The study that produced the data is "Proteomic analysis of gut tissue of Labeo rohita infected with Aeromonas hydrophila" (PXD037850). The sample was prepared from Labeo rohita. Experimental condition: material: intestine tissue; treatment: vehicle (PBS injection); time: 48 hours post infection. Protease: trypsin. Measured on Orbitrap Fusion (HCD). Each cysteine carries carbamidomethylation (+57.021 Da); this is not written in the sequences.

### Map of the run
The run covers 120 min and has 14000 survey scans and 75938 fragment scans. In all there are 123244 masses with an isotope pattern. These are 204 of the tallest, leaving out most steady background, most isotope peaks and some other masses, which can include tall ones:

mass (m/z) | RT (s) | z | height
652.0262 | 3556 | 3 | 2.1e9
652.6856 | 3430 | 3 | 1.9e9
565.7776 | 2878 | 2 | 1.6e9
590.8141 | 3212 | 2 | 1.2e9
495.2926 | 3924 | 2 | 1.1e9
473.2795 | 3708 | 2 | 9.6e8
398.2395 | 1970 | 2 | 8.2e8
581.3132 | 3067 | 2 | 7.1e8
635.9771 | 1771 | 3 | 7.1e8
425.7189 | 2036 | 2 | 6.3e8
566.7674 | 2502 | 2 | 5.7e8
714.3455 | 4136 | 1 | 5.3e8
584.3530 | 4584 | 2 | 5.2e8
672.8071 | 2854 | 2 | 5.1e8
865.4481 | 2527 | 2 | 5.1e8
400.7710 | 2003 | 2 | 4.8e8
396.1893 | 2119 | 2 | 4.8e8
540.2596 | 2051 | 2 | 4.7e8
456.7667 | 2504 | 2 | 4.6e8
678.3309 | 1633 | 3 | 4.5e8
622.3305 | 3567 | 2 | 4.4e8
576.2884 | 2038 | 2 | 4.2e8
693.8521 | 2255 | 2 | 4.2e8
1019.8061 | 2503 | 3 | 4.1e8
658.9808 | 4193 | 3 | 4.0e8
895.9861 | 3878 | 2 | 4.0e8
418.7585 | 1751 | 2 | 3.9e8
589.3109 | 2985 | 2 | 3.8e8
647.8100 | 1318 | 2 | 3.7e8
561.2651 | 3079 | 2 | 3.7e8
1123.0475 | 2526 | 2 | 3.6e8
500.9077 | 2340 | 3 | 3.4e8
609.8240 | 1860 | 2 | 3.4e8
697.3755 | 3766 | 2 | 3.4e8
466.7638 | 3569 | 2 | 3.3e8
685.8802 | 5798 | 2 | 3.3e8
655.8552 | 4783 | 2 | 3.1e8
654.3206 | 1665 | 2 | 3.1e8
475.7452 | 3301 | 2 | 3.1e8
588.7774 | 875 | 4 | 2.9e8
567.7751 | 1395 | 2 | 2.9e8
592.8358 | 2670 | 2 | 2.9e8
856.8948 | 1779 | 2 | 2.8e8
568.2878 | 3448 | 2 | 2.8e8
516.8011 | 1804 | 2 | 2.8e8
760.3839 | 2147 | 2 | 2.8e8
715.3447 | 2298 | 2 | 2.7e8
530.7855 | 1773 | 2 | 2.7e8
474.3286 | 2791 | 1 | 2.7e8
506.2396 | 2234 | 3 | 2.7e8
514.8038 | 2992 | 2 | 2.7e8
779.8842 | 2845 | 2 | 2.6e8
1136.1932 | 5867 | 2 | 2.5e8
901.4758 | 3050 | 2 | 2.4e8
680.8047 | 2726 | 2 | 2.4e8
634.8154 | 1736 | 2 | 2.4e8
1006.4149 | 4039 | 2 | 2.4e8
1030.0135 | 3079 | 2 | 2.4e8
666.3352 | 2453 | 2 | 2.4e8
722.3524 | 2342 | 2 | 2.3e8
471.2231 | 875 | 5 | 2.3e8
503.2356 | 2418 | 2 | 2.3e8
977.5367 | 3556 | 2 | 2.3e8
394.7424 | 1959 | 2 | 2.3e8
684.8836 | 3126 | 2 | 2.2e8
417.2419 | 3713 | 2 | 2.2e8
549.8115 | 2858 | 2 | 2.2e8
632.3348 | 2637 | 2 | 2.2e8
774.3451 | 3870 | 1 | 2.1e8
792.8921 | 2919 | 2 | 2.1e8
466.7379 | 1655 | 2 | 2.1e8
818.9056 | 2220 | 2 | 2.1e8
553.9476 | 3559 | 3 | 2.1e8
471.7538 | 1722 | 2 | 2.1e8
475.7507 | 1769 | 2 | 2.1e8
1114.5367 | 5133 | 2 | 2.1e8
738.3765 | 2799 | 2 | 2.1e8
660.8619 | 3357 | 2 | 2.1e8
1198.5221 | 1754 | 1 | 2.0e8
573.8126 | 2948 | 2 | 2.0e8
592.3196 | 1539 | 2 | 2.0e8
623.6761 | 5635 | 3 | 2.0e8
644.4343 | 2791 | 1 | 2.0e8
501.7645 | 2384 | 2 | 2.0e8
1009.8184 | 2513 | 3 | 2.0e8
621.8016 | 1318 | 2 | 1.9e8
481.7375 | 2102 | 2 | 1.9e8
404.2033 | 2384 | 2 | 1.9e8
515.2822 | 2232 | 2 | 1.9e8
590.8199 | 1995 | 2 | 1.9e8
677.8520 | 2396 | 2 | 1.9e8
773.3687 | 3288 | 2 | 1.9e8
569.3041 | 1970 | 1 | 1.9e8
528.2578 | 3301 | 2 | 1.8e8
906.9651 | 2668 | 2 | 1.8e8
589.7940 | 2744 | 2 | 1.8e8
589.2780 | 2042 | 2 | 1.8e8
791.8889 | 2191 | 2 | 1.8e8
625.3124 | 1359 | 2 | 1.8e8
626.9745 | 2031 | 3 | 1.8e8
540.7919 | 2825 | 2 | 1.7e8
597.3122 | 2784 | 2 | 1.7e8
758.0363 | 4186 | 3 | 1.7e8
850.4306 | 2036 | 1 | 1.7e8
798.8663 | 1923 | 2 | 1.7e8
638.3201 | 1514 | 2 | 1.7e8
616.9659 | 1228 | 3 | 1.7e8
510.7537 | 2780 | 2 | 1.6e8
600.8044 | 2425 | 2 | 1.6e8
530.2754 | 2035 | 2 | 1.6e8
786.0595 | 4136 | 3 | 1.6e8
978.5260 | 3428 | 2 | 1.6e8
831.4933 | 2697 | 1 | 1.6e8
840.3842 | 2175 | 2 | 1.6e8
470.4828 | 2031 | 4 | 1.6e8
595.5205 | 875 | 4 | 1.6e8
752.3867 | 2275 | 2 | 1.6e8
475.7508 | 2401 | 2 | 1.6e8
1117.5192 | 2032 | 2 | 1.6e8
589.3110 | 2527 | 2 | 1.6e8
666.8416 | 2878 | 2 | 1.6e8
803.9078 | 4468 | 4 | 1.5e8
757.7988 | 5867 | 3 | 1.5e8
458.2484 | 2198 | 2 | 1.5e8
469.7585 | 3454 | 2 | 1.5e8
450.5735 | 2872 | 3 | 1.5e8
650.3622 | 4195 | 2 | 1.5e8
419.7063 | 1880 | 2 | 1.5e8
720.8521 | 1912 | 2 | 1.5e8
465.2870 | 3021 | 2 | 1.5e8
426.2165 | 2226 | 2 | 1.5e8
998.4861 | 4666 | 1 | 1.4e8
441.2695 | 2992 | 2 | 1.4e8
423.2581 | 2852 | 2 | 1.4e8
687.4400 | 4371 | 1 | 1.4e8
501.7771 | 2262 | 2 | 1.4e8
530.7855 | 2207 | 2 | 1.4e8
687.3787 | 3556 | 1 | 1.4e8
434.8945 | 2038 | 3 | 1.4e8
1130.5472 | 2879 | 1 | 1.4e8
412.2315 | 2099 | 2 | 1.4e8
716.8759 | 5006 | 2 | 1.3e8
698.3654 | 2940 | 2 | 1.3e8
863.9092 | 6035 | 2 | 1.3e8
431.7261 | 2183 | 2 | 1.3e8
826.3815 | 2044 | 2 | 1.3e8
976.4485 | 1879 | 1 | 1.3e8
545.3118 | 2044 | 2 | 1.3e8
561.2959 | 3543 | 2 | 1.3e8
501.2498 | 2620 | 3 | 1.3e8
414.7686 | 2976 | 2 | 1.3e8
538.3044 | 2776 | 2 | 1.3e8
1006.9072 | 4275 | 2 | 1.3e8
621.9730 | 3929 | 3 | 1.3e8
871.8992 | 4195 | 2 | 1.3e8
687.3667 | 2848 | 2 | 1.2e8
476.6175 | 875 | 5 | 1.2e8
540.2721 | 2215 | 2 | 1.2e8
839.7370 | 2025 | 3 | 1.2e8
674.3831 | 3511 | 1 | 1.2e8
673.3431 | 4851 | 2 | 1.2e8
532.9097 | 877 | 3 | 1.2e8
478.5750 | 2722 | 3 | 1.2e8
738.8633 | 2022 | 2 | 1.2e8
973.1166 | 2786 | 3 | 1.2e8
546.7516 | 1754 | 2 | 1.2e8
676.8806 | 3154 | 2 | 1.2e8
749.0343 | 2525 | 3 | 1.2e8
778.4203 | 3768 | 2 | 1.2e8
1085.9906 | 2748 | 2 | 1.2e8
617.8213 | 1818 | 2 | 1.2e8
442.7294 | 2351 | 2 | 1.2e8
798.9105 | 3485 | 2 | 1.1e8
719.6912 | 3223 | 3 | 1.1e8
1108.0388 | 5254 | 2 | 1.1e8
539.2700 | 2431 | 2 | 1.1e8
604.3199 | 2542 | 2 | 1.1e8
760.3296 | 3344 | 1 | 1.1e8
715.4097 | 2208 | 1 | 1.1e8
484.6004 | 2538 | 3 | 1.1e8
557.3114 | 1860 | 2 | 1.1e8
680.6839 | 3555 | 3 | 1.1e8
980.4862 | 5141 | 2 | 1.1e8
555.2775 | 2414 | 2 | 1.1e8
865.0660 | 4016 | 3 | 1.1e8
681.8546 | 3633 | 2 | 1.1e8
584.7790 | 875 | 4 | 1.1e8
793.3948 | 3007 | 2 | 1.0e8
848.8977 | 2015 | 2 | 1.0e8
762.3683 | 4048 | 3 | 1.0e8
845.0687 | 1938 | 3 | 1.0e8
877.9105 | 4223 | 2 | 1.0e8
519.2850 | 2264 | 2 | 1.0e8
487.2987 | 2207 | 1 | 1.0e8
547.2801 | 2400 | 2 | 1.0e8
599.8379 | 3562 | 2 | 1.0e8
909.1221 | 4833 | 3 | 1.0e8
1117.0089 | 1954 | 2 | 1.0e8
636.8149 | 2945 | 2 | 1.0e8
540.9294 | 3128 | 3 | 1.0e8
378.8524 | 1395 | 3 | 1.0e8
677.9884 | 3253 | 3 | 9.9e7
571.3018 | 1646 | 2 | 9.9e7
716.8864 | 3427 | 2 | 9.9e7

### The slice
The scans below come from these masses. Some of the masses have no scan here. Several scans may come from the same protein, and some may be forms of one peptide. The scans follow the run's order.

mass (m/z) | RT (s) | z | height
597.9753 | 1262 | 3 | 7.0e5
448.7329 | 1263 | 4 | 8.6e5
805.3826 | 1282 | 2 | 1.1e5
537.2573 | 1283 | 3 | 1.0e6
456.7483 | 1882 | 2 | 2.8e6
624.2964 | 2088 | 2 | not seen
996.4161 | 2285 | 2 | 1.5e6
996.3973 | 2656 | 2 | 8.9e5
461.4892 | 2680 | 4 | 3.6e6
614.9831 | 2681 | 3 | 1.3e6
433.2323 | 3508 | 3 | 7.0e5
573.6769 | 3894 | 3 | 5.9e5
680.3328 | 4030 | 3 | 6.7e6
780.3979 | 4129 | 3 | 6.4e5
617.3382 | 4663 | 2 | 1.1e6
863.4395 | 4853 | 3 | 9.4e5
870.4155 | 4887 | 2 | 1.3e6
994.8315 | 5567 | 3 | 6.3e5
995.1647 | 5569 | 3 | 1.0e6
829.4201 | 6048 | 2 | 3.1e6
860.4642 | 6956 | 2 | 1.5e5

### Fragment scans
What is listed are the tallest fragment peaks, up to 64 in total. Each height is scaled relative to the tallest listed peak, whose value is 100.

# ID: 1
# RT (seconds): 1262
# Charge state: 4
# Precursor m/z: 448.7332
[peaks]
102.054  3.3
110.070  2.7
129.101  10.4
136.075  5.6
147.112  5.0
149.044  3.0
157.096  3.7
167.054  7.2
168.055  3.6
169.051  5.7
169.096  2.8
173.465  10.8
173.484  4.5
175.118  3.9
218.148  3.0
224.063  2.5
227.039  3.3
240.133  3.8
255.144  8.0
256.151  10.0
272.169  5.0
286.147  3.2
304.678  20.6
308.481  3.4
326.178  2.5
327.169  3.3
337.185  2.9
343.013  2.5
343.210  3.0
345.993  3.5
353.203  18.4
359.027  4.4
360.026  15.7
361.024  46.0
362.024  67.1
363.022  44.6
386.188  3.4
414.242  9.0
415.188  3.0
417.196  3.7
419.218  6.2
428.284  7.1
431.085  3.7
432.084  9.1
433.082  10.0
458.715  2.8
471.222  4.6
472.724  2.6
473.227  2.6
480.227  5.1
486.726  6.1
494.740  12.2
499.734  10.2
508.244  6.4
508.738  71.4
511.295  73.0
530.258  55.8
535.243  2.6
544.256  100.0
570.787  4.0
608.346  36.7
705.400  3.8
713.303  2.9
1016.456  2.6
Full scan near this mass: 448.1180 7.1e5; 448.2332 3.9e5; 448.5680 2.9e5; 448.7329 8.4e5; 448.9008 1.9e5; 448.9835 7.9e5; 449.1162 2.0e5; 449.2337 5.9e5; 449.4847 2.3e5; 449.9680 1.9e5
Assignments:
b10²⁺	544.256
y5	511.295
b9²⁺	508.738
y6	608.346
y6²⁺	304.678
y7²⁺	353.203
b9-H2O²⁺	499.734
y5²⁺	256.151
y4	414.242
y2-NH3	255.144
b8²⁺	480.227
y2	272.169
b8-H2O²⁺	471.222
y1	175.118
y7	705.400
internal-PAA	240.133
b6²⁺	386.188
imm(E)	102.054
b4²⁺	286.147
y3	343.210
internal-REE	415.188
internal-PPAA	337.185
internal-AP	169.096
y3-NH3	326.178
Rank 1: RREEAESTGAPPPAAPR (confidence 99%)
From: Ubiquitin carboxyl-terminal hydrolase (ROHU_019465, A0A498N1H3)

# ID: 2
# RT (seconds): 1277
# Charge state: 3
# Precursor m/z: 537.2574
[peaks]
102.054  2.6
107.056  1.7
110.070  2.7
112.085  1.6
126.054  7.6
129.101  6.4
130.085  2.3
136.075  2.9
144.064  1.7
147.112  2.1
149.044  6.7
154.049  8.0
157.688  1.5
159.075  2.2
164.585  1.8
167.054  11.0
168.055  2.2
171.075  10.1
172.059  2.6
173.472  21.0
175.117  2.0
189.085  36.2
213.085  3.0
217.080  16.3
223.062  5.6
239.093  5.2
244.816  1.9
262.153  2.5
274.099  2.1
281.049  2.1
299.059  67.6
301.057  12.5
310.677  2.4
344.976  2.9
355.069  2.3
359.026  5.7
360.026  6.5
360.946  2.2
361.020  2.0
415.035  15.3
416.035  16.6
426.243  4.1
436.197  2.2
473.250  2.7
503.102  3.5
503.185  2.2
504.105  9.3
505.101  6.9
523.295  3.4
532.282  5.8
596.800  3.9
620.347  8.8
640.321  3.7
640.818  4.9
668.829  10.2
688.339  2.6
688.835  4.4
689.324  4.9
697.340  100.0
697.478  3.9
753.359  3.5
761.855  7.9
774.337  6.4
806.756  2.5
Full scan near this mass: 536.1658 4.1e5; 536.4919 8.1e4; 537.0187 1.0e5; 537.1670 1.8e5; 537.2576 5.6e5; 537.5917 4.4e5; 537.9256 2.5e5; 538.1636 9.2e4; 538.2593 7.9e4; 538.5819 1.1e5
Assignments:
y14²⁺	697.340
a2	189.085
b2	217.080
y13²⁺	668.829
y6	620.347
y15²⁺	761.855
y10²⁺	532.282
y12²⁺ M+1	640.818
y14-H2O²⁺ M+1	688.835
y4	426.243
y11²⁺	596.800
y12²⁺	640.321
y5	523.295
y14-H2O²⁺	688.339
imm(E)	102.054
y5²⁺	262.153
y6²⁺	310.677
internal-AS	159.075
b3	274.099
y1	175.117
imm(R-NH3)	112.085
Rank 1: SEGGSEASREPPPGPR (confidence 99%)
From: Ubiquitin carboxyl-terminal hydrolase (ROHU_019465, A0A498N1H3)

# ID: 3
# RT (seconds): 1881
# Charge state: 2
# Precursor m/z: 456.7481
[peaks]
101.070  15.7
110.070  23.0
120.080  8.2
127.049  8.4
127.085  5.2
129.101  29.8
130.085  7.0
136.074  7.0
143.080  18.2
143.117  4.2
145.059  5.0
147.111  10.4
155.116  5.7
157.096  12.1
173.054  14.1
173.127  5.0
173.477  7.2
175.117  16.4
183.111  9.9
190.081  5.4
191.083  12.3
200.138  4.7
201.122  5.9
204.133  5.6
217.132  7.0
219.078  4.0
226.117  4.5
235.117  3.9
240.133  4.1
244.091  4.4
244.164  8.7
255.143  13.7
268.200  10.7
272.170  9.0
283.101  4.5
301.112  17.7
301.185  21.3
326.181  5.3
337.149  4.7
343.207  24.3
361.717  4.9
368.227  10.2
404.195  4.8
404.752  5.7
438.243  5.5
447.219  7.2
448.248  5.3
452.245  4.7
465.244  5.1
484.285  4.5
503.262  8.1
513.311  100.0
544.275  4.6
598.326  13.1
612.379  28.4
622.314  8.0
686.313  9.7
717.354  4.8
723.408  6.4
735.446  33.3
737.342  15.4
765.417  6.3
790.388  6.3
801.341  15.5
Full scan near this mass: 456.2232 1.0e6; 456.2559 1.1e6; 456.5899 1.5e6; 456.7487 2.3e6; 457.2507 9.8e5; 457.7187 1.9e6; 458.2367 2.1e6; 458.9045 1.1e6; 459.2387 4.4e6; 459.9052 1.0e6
Assignments:
y5	513.311
y6	612.379
y3	343.207
b3	301.112
y1	175.117
imm(Q)	101.070
b2	173.054
y2-NH3	255.143
y2	272.170
y7-NH3	723.408
y3-NH3	326.181
a2	145.059
b3-H2O	283.101
Rank 1: GDQVGIAPR (confidence 99%)
From: Ubiquitin carboxyl-terminal hydrolase (ROHU_019465, A0A498N1H3)

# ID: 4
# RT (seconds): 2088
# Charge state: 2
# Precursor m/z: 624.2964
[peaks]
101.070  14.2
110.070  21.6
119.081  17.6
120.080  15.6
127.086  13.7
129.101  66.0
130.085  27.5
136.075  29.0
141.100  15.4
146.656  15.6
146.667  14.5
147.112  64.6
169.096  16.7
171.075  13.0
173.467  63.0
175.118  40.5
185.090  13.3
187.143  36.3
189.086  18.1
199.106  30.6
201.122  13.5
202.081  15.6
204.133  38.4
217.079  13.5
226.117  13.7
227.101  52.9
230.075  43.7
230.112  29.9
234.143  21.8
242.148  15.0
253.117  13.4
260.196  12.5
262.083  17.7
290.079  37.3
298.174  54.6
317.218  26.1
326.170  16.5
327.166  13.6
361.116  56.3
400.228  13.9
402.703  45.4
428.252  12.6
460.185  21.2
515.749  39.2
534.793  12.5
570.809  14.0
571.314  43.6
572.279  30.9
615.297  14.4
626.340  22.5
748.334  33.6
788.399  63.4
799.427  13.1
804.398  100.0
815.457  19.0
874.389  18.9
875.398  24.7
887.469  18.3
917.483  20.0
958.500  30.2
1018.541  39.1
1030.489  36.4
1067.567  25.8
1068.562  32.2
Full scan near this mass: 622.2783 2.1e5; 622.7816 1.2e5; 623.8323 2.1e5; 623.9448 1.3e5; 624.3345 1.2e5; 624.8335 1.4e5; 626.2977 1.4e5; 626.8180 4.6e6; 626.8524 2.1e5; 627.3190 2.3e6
Assignments:
y6	788.399
b3	361.116
y1	175.118
b2	290.079
y8	958.500
imm(Y)	136.075
b4	460.185
y7	887.469
a2	262.083
imm(Q)	101.070
y3	400.228
Rank 1: CEAVYPQPQR (confidence 99%)
From: CD209 antigen-like protein (ROHU_019471, A0A498NDW5)

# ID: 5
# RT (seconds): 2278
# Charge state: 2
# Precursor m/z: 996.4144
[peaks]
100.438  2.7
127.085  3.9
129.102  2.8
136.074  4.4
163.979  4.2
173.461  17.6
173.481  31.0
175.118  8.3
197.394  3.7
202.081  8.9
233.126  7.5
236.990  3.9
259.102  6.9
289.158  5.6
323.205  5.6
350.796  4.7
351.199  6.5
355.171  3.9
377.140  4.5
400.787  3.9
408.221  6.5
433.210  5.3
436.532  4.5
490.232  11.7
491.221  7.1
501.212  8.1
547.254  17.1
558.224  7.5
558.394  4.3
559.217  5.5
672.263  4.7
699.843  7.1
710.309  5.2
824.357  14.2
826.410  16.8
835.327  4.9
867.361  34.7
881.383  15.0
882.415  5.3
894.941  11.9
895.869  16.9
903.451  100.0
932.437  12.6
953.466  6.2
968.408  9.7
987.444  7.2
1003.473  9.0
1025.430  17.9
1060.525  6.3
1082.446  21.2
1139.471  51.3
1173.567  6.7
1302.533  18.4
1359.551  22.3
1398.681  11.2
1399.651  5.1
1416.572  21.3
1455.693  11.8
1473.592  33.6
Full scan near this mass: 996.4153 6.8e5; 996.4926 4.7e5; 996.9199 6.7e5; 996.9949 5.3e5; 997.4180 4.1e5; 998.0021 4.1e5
Assignments:
y15	1139.471
y21²⁺	867.361
y19	1473.592
y17	1359.551
y18	1416.572
y14	1082.446
y16	1302.533
y13	1025.430
y7	547.254
y22²⁺	895.869
y11	881.383
y10	824.357
y6	490.232
y12	968.408
b2	202.081
y1	175.118
b6-H2O	558.224
b3	259.102
y3	289.158
b6-NH3	559.217
y5	433.210
y8	710.309
b9-H2O	835.327
b8-H2O	672.263
imm(Y)	136.074
Rank 1: NSGPYGGGYGGGSGGGYGGGSGGR (confidence 99%)
From: RRM domain-containing protein (H4Q32_015511, A0ABQ8LFR7)

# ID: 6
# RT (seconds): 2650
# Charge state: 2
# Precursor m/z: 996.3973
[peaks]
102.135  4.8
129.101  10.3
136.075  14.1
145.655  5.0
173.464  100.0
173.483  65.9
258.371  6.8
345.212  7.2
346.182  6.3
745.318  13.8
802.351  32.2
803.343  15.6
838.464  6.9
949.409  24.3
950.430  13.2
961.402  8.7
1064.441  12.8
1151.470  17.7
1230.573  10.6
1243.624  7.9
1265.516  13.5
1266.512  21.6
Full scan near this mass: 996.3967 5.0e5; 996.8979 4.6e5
Assignments:
y11	802.351
y12	949.409
y14	1151.470
imm(Y)	136.075
y10	745.318
y15	1265.516
y13	1064.441
y3	346.182
Rank 1: YGNN(+0.98)GGYNSDFGGGGGGGGGNR (confidence 70%) / YGN(+0.98)NGGYNSDFGGGGGGGGGNR (confidence 15%)
From: RRM domain-containing protein (H4Q32_015511, A0ABQ8LFR7)

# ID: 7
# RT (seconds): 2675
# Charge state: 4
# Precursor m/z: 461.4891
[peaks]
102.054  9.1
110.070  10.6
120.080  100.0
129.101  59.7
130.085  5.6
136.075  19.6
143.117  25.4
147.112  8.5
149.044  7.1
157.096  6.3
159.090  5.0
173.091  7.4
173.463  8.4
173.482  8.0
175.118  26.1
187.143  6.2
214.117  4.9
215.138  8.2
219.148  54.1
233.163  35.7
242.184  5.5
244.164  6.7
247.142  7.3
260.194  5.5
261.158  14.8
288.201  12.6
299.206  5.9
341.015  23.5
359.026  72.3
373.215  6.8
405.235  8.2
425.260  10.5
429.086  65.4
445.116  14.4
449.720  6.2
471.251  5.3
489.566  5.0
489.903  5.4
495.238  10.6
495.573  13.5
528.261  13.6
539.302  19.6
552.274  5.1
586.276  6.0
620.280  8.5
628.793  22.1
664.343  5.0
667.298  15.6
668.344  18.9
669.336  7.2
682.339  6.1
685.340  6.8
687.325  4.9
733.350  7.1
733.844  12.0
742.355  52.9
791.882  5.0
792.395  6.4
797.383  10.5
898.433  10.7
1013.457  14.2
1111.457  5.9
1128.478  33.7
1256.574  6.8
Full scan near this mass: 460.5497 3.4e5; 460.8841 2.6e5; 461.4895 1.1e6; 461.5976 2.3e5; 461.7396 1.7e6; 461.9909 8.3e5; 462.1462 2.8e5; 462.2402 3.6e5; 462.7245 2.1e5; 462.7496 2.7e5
Assignments:
imm(F)	120.080
internal-VG-CO	129.101
internal-FV-CO	219.148
y13²⁺	742.355
a2	233.163
y9	1128.478
y1	175.118
y10²⁺	628.793
y4	539.302
y5	668.344
b2	261.158
y8	1013.457
y14³⁺	528.261
y13³⁺ M+1	495.573
y2	288.201
y13-NH3²⁺	733.844
y7	898.433
y13³⁺	495.238
imm(H)	110.070
y6	797.383
y3	425.260
imm(E)	102.054
y10-NH3²⁺	620.280
internal-FV	247.142
y13-H2O²⁺	733.350
y11²⁺	685.340
y10	1256.574
internal-VG	157.096
y7²⁺	449.720
internal-GIK	299.206
y9-NH3	1111.457
internal-IK	242.184
y14²⁺	791.882
internal-VGG	214.117
Rank 1: IFVGGIKDDTEENHLR (confidence 99%)
From: RRM domain-containing protein (H4Q32_015511, A0ABQ8LFR7)

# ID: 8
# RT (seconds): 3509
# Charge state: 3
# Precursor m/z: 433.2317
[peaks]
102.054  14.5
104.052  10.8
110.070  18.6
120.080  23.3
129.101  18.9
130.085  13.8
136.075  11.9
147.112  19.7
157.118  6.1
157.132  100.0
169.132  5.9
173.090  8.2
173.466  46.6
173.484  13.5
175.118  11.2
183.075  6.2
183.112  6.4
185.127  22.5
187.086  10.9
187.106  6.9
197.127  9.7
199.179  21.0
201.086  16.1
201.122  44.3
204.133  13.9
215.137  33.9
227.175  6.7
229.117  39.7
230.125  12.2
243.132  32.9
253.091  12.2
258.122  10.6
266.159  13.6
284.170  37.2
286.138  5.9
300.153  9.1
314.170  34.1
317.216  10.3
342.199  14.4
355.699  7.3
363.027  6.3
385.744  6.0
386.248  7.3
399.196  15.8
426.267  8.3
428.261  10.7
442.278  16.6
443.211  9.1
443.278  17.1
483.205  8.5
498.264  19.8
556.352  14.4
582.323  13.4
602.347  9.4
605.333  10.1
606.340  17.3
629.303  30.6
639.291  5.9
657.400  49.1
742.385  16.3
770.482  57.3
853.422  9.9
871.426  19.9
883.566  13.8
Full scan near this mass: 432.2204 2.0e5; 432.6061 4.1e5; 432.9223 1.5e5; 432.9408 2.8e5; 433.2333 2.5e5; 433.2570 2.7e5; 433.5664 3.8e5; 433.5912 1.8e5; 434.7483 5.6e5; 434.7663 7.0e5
Assignments:
y2	284.170
b3	314.170
a2	215.137
b2	243.132
y5	629.303
y7	871.426
y4	498.264
y1	147.112
y1-H2O	129.101
imm(H)	110.070
y6	742.385
y3	399.196
imm(E)	102.054
y1-NH3	130.085
y2-H2O	266.159
imm(M)	104.052
y7-H2O	853.422
internal-EAIE	443.211
Rank 1: IEAIEIMVDHK (confidence 99%)
From: RRM domain-containing protein (H4Q32_015511, A0ABQ8LFR7)

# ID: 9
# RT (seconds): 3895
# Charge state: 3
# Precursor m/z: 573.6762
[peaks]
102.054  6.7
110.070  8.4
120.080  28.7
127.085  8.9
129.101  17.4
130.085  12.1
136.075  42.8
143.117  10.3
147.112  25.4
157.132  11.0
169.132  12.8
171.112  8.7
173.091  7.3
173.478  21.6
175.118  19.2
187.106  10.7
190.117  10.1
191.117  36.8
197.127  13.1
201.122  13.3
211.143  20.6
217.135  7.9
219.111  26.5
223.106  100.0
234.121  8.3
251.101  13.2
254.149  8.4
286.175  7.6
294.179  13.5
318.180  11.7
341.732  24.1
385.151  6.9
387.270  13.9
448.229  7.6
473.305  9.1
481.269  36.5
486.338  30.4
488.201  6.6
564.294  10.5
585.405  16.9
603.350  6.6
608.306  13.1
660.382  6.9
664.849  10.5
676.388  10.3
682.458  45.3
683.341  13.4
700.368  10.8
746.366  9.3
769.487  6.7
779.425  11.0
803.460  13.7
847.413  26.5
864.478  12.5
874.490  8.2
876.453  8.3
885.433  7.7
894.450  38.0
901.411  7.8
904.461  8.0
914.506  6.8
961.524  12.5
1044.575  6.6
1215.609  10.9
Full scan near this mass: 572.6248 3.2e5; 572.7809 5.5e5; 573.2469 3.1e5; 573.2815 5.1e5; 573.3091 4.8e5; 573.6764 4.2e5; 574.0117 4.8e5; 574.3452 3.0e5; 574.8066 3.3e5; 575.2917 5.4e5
Assignments:
y6	682.458
y4	486.338
y6²⁺	341.732
b2	211.143
y1	175.118
y5	585.405
y3	387.270
y15²⁺	803.460
imm(H)	110.070
y7	769.487
Rank 1: LPLHTLTSSSPVVLVR (confidence 99%)
From: Transmembrane mitochondrial isoform X1 (ROHU_029255, A0A498LZJ7)

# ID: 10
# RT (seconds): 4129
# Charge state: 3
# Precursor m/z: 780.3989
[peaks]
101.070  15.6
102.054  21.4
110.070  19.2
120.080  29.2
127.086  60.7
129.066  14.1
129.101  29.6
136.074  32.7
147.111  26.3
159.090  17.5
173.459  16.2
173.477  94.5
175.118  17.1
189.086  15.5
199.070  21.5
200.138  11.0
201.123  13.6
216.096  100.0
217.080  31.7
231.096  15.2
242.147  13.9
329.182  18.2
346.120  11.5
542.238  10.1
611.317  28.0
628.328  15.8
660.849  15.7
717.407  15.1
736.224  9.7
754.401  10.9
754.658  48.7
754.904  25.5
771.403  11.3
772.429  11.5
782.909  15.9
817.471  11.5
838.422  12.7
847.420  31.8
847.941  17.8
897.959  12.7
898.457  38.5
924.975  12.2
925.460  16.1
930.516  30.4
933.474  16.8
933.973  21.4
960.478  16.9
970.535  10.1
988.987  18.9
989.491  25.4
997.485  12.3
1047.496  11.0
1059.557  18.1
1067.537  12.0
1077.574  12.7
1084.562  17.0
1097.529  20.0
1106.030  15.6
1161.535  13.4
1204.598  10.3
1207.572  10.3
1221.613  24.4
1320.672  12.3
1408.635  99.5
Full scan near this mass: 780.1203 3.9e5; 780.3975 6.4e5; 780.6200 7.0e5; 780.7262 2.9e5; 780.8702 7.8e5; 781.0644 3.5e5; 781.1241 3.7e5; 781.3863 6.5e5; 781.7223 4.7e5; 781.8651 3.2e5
Assignments:
imm(Y)	136.074
y8	930.516
y1-H2O	129.101
imm(F)	120.080
y1	147.111
imm(H)	110.070
y9-H2O	1059.557
b10	1161.535
y9	1077.574
b9	1047.496
Rank 1: AITHPYYNSNTFNNDITLLK (confidence 90%)
From: chymotrypsin (ROHU_011508, A0A498LM06)

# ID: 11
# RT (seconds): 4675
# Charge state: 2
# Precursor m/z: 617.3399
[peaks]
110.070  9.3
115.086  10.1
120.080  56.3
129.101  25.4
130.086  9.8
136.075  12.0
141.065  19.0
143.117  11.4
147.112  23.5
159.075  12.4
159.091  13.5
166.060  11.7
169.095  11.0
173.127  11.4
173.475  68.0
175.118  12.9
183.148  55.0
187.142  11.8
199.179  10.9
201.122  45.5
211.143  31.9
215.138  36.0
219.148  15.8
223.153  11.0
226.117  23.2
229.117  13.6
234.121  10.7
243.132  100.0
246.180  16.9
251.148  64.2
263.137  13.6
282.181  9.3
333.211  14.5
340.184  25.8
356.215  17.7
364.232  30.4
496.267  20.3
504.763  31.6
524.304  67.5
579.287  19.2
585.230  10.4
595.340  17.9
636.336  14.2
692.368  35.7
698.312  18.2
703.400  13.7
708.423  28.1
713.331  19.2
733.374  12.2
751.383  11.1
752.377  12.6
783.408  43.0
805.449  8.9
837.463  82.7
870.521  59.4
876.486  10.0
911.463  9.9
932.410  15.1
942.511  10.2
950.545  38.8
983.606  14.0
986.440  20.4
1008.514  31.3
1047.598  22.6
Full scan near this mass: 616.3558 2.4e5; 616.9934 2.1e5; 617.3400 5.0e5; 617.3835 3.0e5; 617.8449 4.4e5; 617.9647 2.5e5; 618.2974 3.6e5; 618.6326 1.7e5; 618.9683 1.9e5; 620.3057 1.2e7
Assignments:
y7	837.463
y9²⁺	524.304
y8	950.545
y6	708.423
internal-PLE	340.184
y1-H2O	129.101
y1	147.112
y9	1047.598
y4	496.267
y5	595.340
internal-LEI	356.215
y2	246.180
y3	333.211
a2	159.075
imm(Y)	136.075
y1-NH3	130.086
Rank 1: ADPLEIVYSVK (confidence 99%)
From: Sodium/potassium-transporting ATPase subunit beta-2 (ROHU_031874, A0A498LKT7)

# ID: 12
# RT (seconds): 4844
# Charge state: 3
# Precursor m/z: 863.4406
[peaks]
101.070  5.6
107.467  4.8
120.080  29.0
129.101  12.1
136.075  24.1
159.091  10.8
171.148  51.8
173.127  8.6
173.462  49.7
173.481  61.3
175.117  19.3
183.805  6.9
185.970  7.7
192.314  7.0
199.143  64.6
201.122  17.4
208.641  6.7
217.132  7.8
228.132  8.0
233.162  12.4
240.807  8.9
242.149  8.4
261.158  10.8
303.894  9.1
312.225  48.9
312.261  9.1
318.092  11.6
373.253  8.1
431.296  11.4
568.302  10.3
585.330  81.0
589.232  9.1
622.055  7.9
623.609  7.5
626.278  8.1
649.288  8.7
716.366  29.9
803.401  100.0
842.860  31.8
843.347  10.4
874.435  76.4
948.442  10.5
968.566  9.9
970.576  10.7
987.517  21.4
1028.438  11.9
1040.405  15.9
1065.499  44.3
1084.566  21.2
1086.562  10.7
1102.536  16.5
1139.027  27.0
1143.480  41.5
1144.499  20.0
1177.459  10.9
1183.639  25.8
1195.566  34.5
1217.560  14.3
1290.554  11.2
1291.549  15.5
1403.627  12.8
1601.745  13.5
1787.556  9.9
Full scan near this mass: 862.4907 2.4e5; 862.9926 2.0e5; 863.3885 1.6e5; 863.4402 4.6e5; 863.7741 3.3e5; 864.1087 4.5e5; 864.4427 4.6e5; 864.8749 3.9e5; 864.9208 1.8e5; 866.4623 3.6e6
Assignments:
y7	803.401
y5	585.330
y8	874.435
b2	199.143
a2	171.148
b3	312.225
y19²⁺	1065.499
y21²⁺	1195.566
y6	716.366
imm(F)	120.080
y20²⁺	1139.027
b10	1183.639
y9	987.517
b9	1084.566
y1	175.117
internal-VT	201.122
y10	1102.536
y11	1217.560
b14	1601.745
internal-LF-CO	233.162
internal-SDD	318.092
internal-LF	261.158
y5-NH3	568.302
internal-VT-CO	173.127
y3	373.253
internal-PDRQE	626.278
imm(Q)	101.070
Rank 1: VVLFPDRQEVTSDDLASMPDVVR (confidence 99%)
From: Ubiquitin carboxyl-terminal hydrolase (ROHU_019465, A0A498N1H3)

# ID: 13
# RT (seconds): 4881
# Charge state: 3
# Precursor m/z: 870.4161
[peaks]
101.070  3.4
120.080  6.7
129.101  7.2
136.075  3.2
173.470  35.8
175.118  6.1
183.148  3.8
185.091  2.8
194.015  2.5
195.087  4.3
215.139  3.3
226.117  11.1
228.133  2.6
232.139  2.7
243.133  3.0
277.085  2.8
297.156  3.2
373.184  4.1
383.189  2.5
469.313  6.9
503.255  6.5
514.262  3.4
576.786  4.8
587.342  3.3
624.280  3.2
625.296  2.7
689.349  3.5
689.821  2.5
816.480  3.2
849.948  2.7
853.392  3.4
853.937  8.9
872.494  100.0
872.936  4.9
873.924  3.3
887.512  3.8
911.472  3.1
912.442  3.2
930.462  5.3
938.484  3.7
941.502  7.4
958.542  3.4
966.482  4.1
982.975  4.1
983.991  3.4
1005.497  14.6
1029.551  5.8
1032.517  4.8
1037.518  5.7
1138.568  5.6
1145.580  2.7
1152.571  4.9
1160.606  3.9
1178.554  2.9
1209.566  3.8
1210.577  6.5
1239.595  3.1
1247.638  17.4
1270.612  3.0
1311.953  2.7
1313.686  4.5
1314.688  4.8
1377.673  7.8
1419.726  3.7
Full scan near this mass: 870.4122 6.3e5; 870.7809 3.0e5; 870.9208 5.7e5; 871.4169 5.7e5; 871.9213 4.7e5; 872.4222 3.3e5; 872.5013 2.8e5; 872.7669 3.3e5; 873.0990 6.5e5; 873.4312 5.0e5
Assignments:
y1-H2O	129.101
imm(F)	120.080
b11	1152.571
b11²⁺	576.786
imm(Q)	101.070
y11	1239.595
b2-H2O	185.091
y15²⁺	849.948
Rank 1: TTTDSGSNFIKAFSVFGEQSQTEK (confidence 35%)
From: Zinc finger BED domain-containing 1-like protein (H4Q32_028534, A0ABQ8L8T1), if the peptide is right

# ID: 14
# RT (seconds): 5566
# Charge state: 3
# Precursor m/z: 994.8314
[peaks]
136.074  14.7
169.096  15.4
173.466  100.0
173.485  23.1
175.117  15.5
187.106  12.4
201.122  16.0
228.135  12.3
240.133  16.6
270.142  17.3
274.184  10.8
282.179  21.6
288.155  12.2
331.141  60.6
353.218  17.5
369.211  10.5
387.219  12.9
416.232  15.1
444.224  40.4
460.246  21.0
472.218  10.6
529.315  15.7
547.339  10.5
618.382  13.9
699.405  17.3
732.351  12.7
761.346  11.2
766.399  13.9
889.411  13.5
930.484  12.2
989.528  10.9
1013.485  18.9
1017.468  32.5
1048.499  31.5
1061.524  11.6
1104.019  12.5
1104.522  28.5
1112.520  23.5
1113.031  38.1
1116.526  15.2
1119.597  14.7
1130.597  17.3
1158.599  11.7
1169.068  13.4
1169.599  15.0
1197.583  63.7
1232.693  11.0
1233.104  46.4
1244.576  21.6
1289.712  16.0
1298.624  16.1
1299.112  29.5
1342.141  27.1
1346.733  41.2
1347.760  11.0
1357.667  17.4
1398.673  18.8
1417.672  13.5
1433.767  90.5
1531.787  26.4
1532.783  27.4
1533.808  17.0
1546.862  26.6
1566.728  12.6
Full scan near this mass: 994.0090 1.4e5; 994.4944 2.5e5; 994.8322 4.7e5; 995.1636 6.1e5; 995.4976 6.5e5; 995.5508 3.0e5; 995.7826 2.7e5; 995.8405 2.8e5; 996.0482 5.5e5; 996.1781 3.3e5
Assignments:
y22²⁺	1197.583
y23²⁺	1233.104
y20²⁺ M+1	1113.031
y8	1017.468
y19²⁺	1048.499
y20-NH3²⁺ M+1	1104.522
y25²⁺	1342.141
y20²⁺	1112.520
y10	1244.576
b3-H2O	282.179
y4	460.246
y26²⁺	1398.673
y11	1357.667
y24²⁺	1298.624
y1	175.117
b2-H2O	169.096
y9	1116.526
b15	1417.672
y7	889.411
y21²⁺	1169.068
b4	387.219
y20-NH3²⁺	1104.019
b2	187.106
y6	761.346
y2	274.184
b4-H2O	369.211
Rank 1: VSLSMAGLQAADSVSHALQVQQWDGEVR (confidence 99%)
From: Ubiquitin carboxyl-terminal hydrolase (ROHU_019465, A0A498N1H3)

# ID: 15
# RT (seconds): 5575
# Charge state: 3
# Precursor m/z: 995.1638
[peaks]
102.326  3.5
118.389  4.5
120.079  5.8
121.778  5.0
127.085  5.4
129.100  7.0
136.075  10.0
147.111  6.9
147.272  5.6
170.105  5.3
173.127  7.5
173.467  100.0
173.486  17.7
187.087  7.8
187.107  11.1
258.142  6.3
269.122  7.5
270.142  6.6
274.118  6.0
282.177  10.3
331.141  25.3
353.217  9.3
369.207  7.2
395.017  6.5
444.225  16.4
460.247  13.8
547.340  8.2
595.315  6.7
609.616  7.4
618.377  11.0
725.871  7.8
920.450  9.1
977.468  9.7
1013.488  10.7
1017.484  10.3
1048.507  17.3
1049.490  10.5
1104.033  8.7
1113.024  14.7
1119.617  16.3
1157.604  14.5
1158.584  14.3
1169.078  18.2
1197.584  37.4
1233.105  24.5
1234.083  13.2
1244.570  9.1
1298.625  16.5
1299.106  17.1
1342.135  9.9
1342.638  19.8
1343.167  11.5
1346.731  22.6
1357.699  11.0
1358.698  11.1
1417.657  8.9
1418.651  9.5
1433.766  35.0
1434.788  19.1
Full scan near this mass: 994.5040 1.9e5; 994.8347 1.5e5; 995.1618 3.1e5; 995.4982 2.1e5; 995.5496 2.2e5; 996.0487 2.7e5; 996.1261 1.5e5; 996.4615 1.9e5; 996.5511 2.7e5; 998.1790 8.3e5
Assignments:
y22²⁺	1197.584
y23²⁺	1233.105
y25²⁺ M+1	1342.638
y21²⁺	1169.078
y19²⁺	1048.507
y24²⁺	1298.625
y4	460.247
b2	187.107
b3-H2O	282.177
y25²⁺	1342.135
y17²⁺	977.468
y20-NH3²⁺	1104.033
b4-H2O	369.207
Rank 1: VSLSMAGLQAADSVSHALQVQQWDGEVR as its M+1 isotope (confidence 90%)
From: Ubiquitin carboxyl-terminal hydrolase (ROHU_019465, A0A498N1H3)

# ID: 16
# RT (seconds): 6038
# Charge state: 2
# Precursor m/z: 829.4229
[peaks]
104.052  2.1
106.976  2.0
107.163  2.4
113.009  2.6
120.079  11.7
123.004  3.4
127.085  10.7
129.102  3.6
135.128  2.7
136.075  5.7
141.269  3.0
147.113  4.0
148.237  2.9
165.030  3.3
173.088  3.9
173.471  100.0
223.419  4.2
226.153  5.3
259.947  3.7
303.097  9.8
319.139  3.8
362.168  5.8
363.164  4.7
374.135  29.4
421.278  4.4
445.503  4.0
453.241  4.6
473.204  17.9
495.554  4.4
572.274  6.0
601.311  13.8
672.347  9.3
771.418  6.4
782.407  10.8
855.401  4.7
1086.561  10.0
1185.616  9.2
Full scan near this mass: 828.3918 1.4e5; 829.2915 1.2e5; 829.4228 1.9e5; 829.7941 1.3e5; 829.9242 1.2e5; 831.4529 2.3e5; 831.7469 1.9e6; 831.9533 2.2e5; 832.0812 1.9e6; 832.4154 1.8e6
Assignments:
b3	374.135
b4	473.204
y5	601.311
y10	1086.561
b2	303.097
y6	672.347
y11	1185.616
y7	771.418
b5	572.274
y1	147.113
y1-H2O	129.102
imm(M)	104.052
Rank 1: (+42.01)-MEAVVSDIVAPEDLK (confidence 99%)
From: Mitochondrial fission 1 protein (ROHU_024062, A0A498MNV8)

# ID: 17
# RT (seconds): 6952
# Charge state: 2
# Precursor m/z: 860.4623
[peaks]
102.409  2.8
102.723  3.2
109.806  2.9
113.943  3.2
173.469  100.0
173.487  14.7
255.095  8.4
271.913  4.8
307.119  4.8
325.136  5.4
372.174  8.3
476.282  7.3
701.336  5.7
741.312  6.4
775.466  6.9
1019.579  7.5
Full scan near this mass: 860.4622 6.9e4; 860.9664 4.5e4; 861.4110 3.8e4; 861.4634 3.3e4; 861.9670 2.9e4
Assignments:
b2-H2O	255.095
b3	372.174
y9	1019.579
y4	476.282
y7	775.466
b6	701.336
Rank 1: (+42.01)-TEVSEILMSVLSTIR (confidence 90%)
From: Ubiquitin carboxyl-terminal hydrolase (ROHU_019465, A0A498N1H3)

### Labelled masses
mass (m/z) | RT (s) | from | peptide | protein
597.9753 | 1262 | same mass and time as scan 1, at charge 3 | RREEAESTGAPPPAAPR | Ubiquitin carboxyl-terminal hydrolase (A0A498N1H3)
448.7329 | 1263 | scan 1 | RREEAESTGAPPPAAPR | Ubiquitin carboxyl-terminal hydrolase (A0A498N1H3)
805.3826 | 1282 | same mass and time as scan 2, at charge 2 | SEGGSEASREPPPGPR | Ubiquitin carboxyl-terminal hydrolase (A0A498N1H3)
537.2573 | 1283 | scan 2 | SEGGSEASREPPPGPR | Ubiquitin carboxyl-terminal hydrolase (A0A498N1H3)
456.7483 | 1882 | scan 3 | GDQVGIAPR | Ubiquitin carboxyl-terminal hydrolase (A0A498N1H3)
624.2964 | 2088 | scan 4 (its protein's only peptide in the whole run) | CEAVYPQPQR | CD209 antigen-like protein (A0A498NDW5) (rests on one peptide)
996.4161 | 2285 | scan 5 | NSGPYGGGYGGGSGGGYGGGSGGR | RRM domain-containing protein (A0ABQ8LFR7)
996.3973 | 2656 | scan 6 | YGNN(+0.98)GGYNSDFGGGGGGGGGNR (uncertain) | RRM domain-containing protein (A0ABQ8LFR7)
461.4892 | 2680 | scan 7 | IFVGGIKDDTEENHLR | RRM domain-containing protein (A0ABQ8LFR7)
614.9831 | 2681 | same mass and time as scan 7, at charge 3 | IFVGGIKDDTEENHLR | RRM domain-containing protein (A0ABQ8LFR7)
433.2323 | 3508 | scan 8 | IEAIEIMVDHK | RRM domain-containing protein (A0ABQ8LFR7)
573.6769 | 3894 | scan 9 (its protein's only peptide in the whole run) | LPLHTLTSSSPVVLVR | Transmembrane mitochondrial isoform X1 (A0A498LZJ7) (rests on one peptide)
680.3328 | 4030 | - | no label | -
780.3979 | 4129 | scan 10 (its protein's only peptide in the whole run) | AITHPYYNSNTFNNDITLLK | chymotrypsin (A0A498LM06) (rests on one peptide)
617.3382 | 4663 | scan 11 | ADPLEIVYSVK | Sodium/potassium-transporting ATPase subunit beta-2 (A0A498LKT7)
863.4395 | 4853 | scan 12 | VVLFPDRQEVTSDDLASMPDVVR | Ubiquitin carboxyl-terminal hydrolase (A0A498N1H3)
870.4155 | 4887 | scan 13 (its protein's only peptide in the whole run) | TTTDSGSNFIKAFSVFGEQSQTEK (only a guess) | Zinc finger BED domain-containing 1-like protein (A0ABQ8L8T1), if the peptide is right (rests on one peptide)
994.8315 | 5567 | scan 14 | VSLSMAGLQAADSVSHALQVQQWDGEVR | Ubiquitin carboxyl-terminal hydrolase (A0A498N1H3)
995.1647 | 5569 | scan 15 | VSLSMAGLQAADSVSHALQVQQWDGEVR as its M+1 isotope | Ubiquitin carboxyl-terminal hydrolase (A0A498N1H3)
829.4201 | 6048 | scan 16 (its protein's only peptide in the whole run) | (+42.01)-MEAVVSDIVAPEDLK | Mitochondrial fission 1 protein (A0A498MNV8) (rests on one peptide)
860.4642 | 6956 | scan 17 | (+42.01)-TEVSEILMSVLSTIR | Ubiquitin carboxyl-terminal hydrolase (A0A498N1H3)

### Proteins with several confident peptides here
- Scans 1, 2, 3, 12, 14, 15 and 17: 6 peptides of Ubiquitin carboxyl-terminal hydrolase (ROHU_019465, A0A498N1H3). These scans cover residues 2-16, 120-142, 145-172, 406-414, 507-523 and 737-752 of its 817 residues.
- Scans 5, 6, 7 and 8: 4 peptides of RRM domain-containing protein (H4Q32_015511, A0ABQ8LFR7). These scans cover residues 62-77, 86-96, 163-184 and 316-339 of its 341 residues.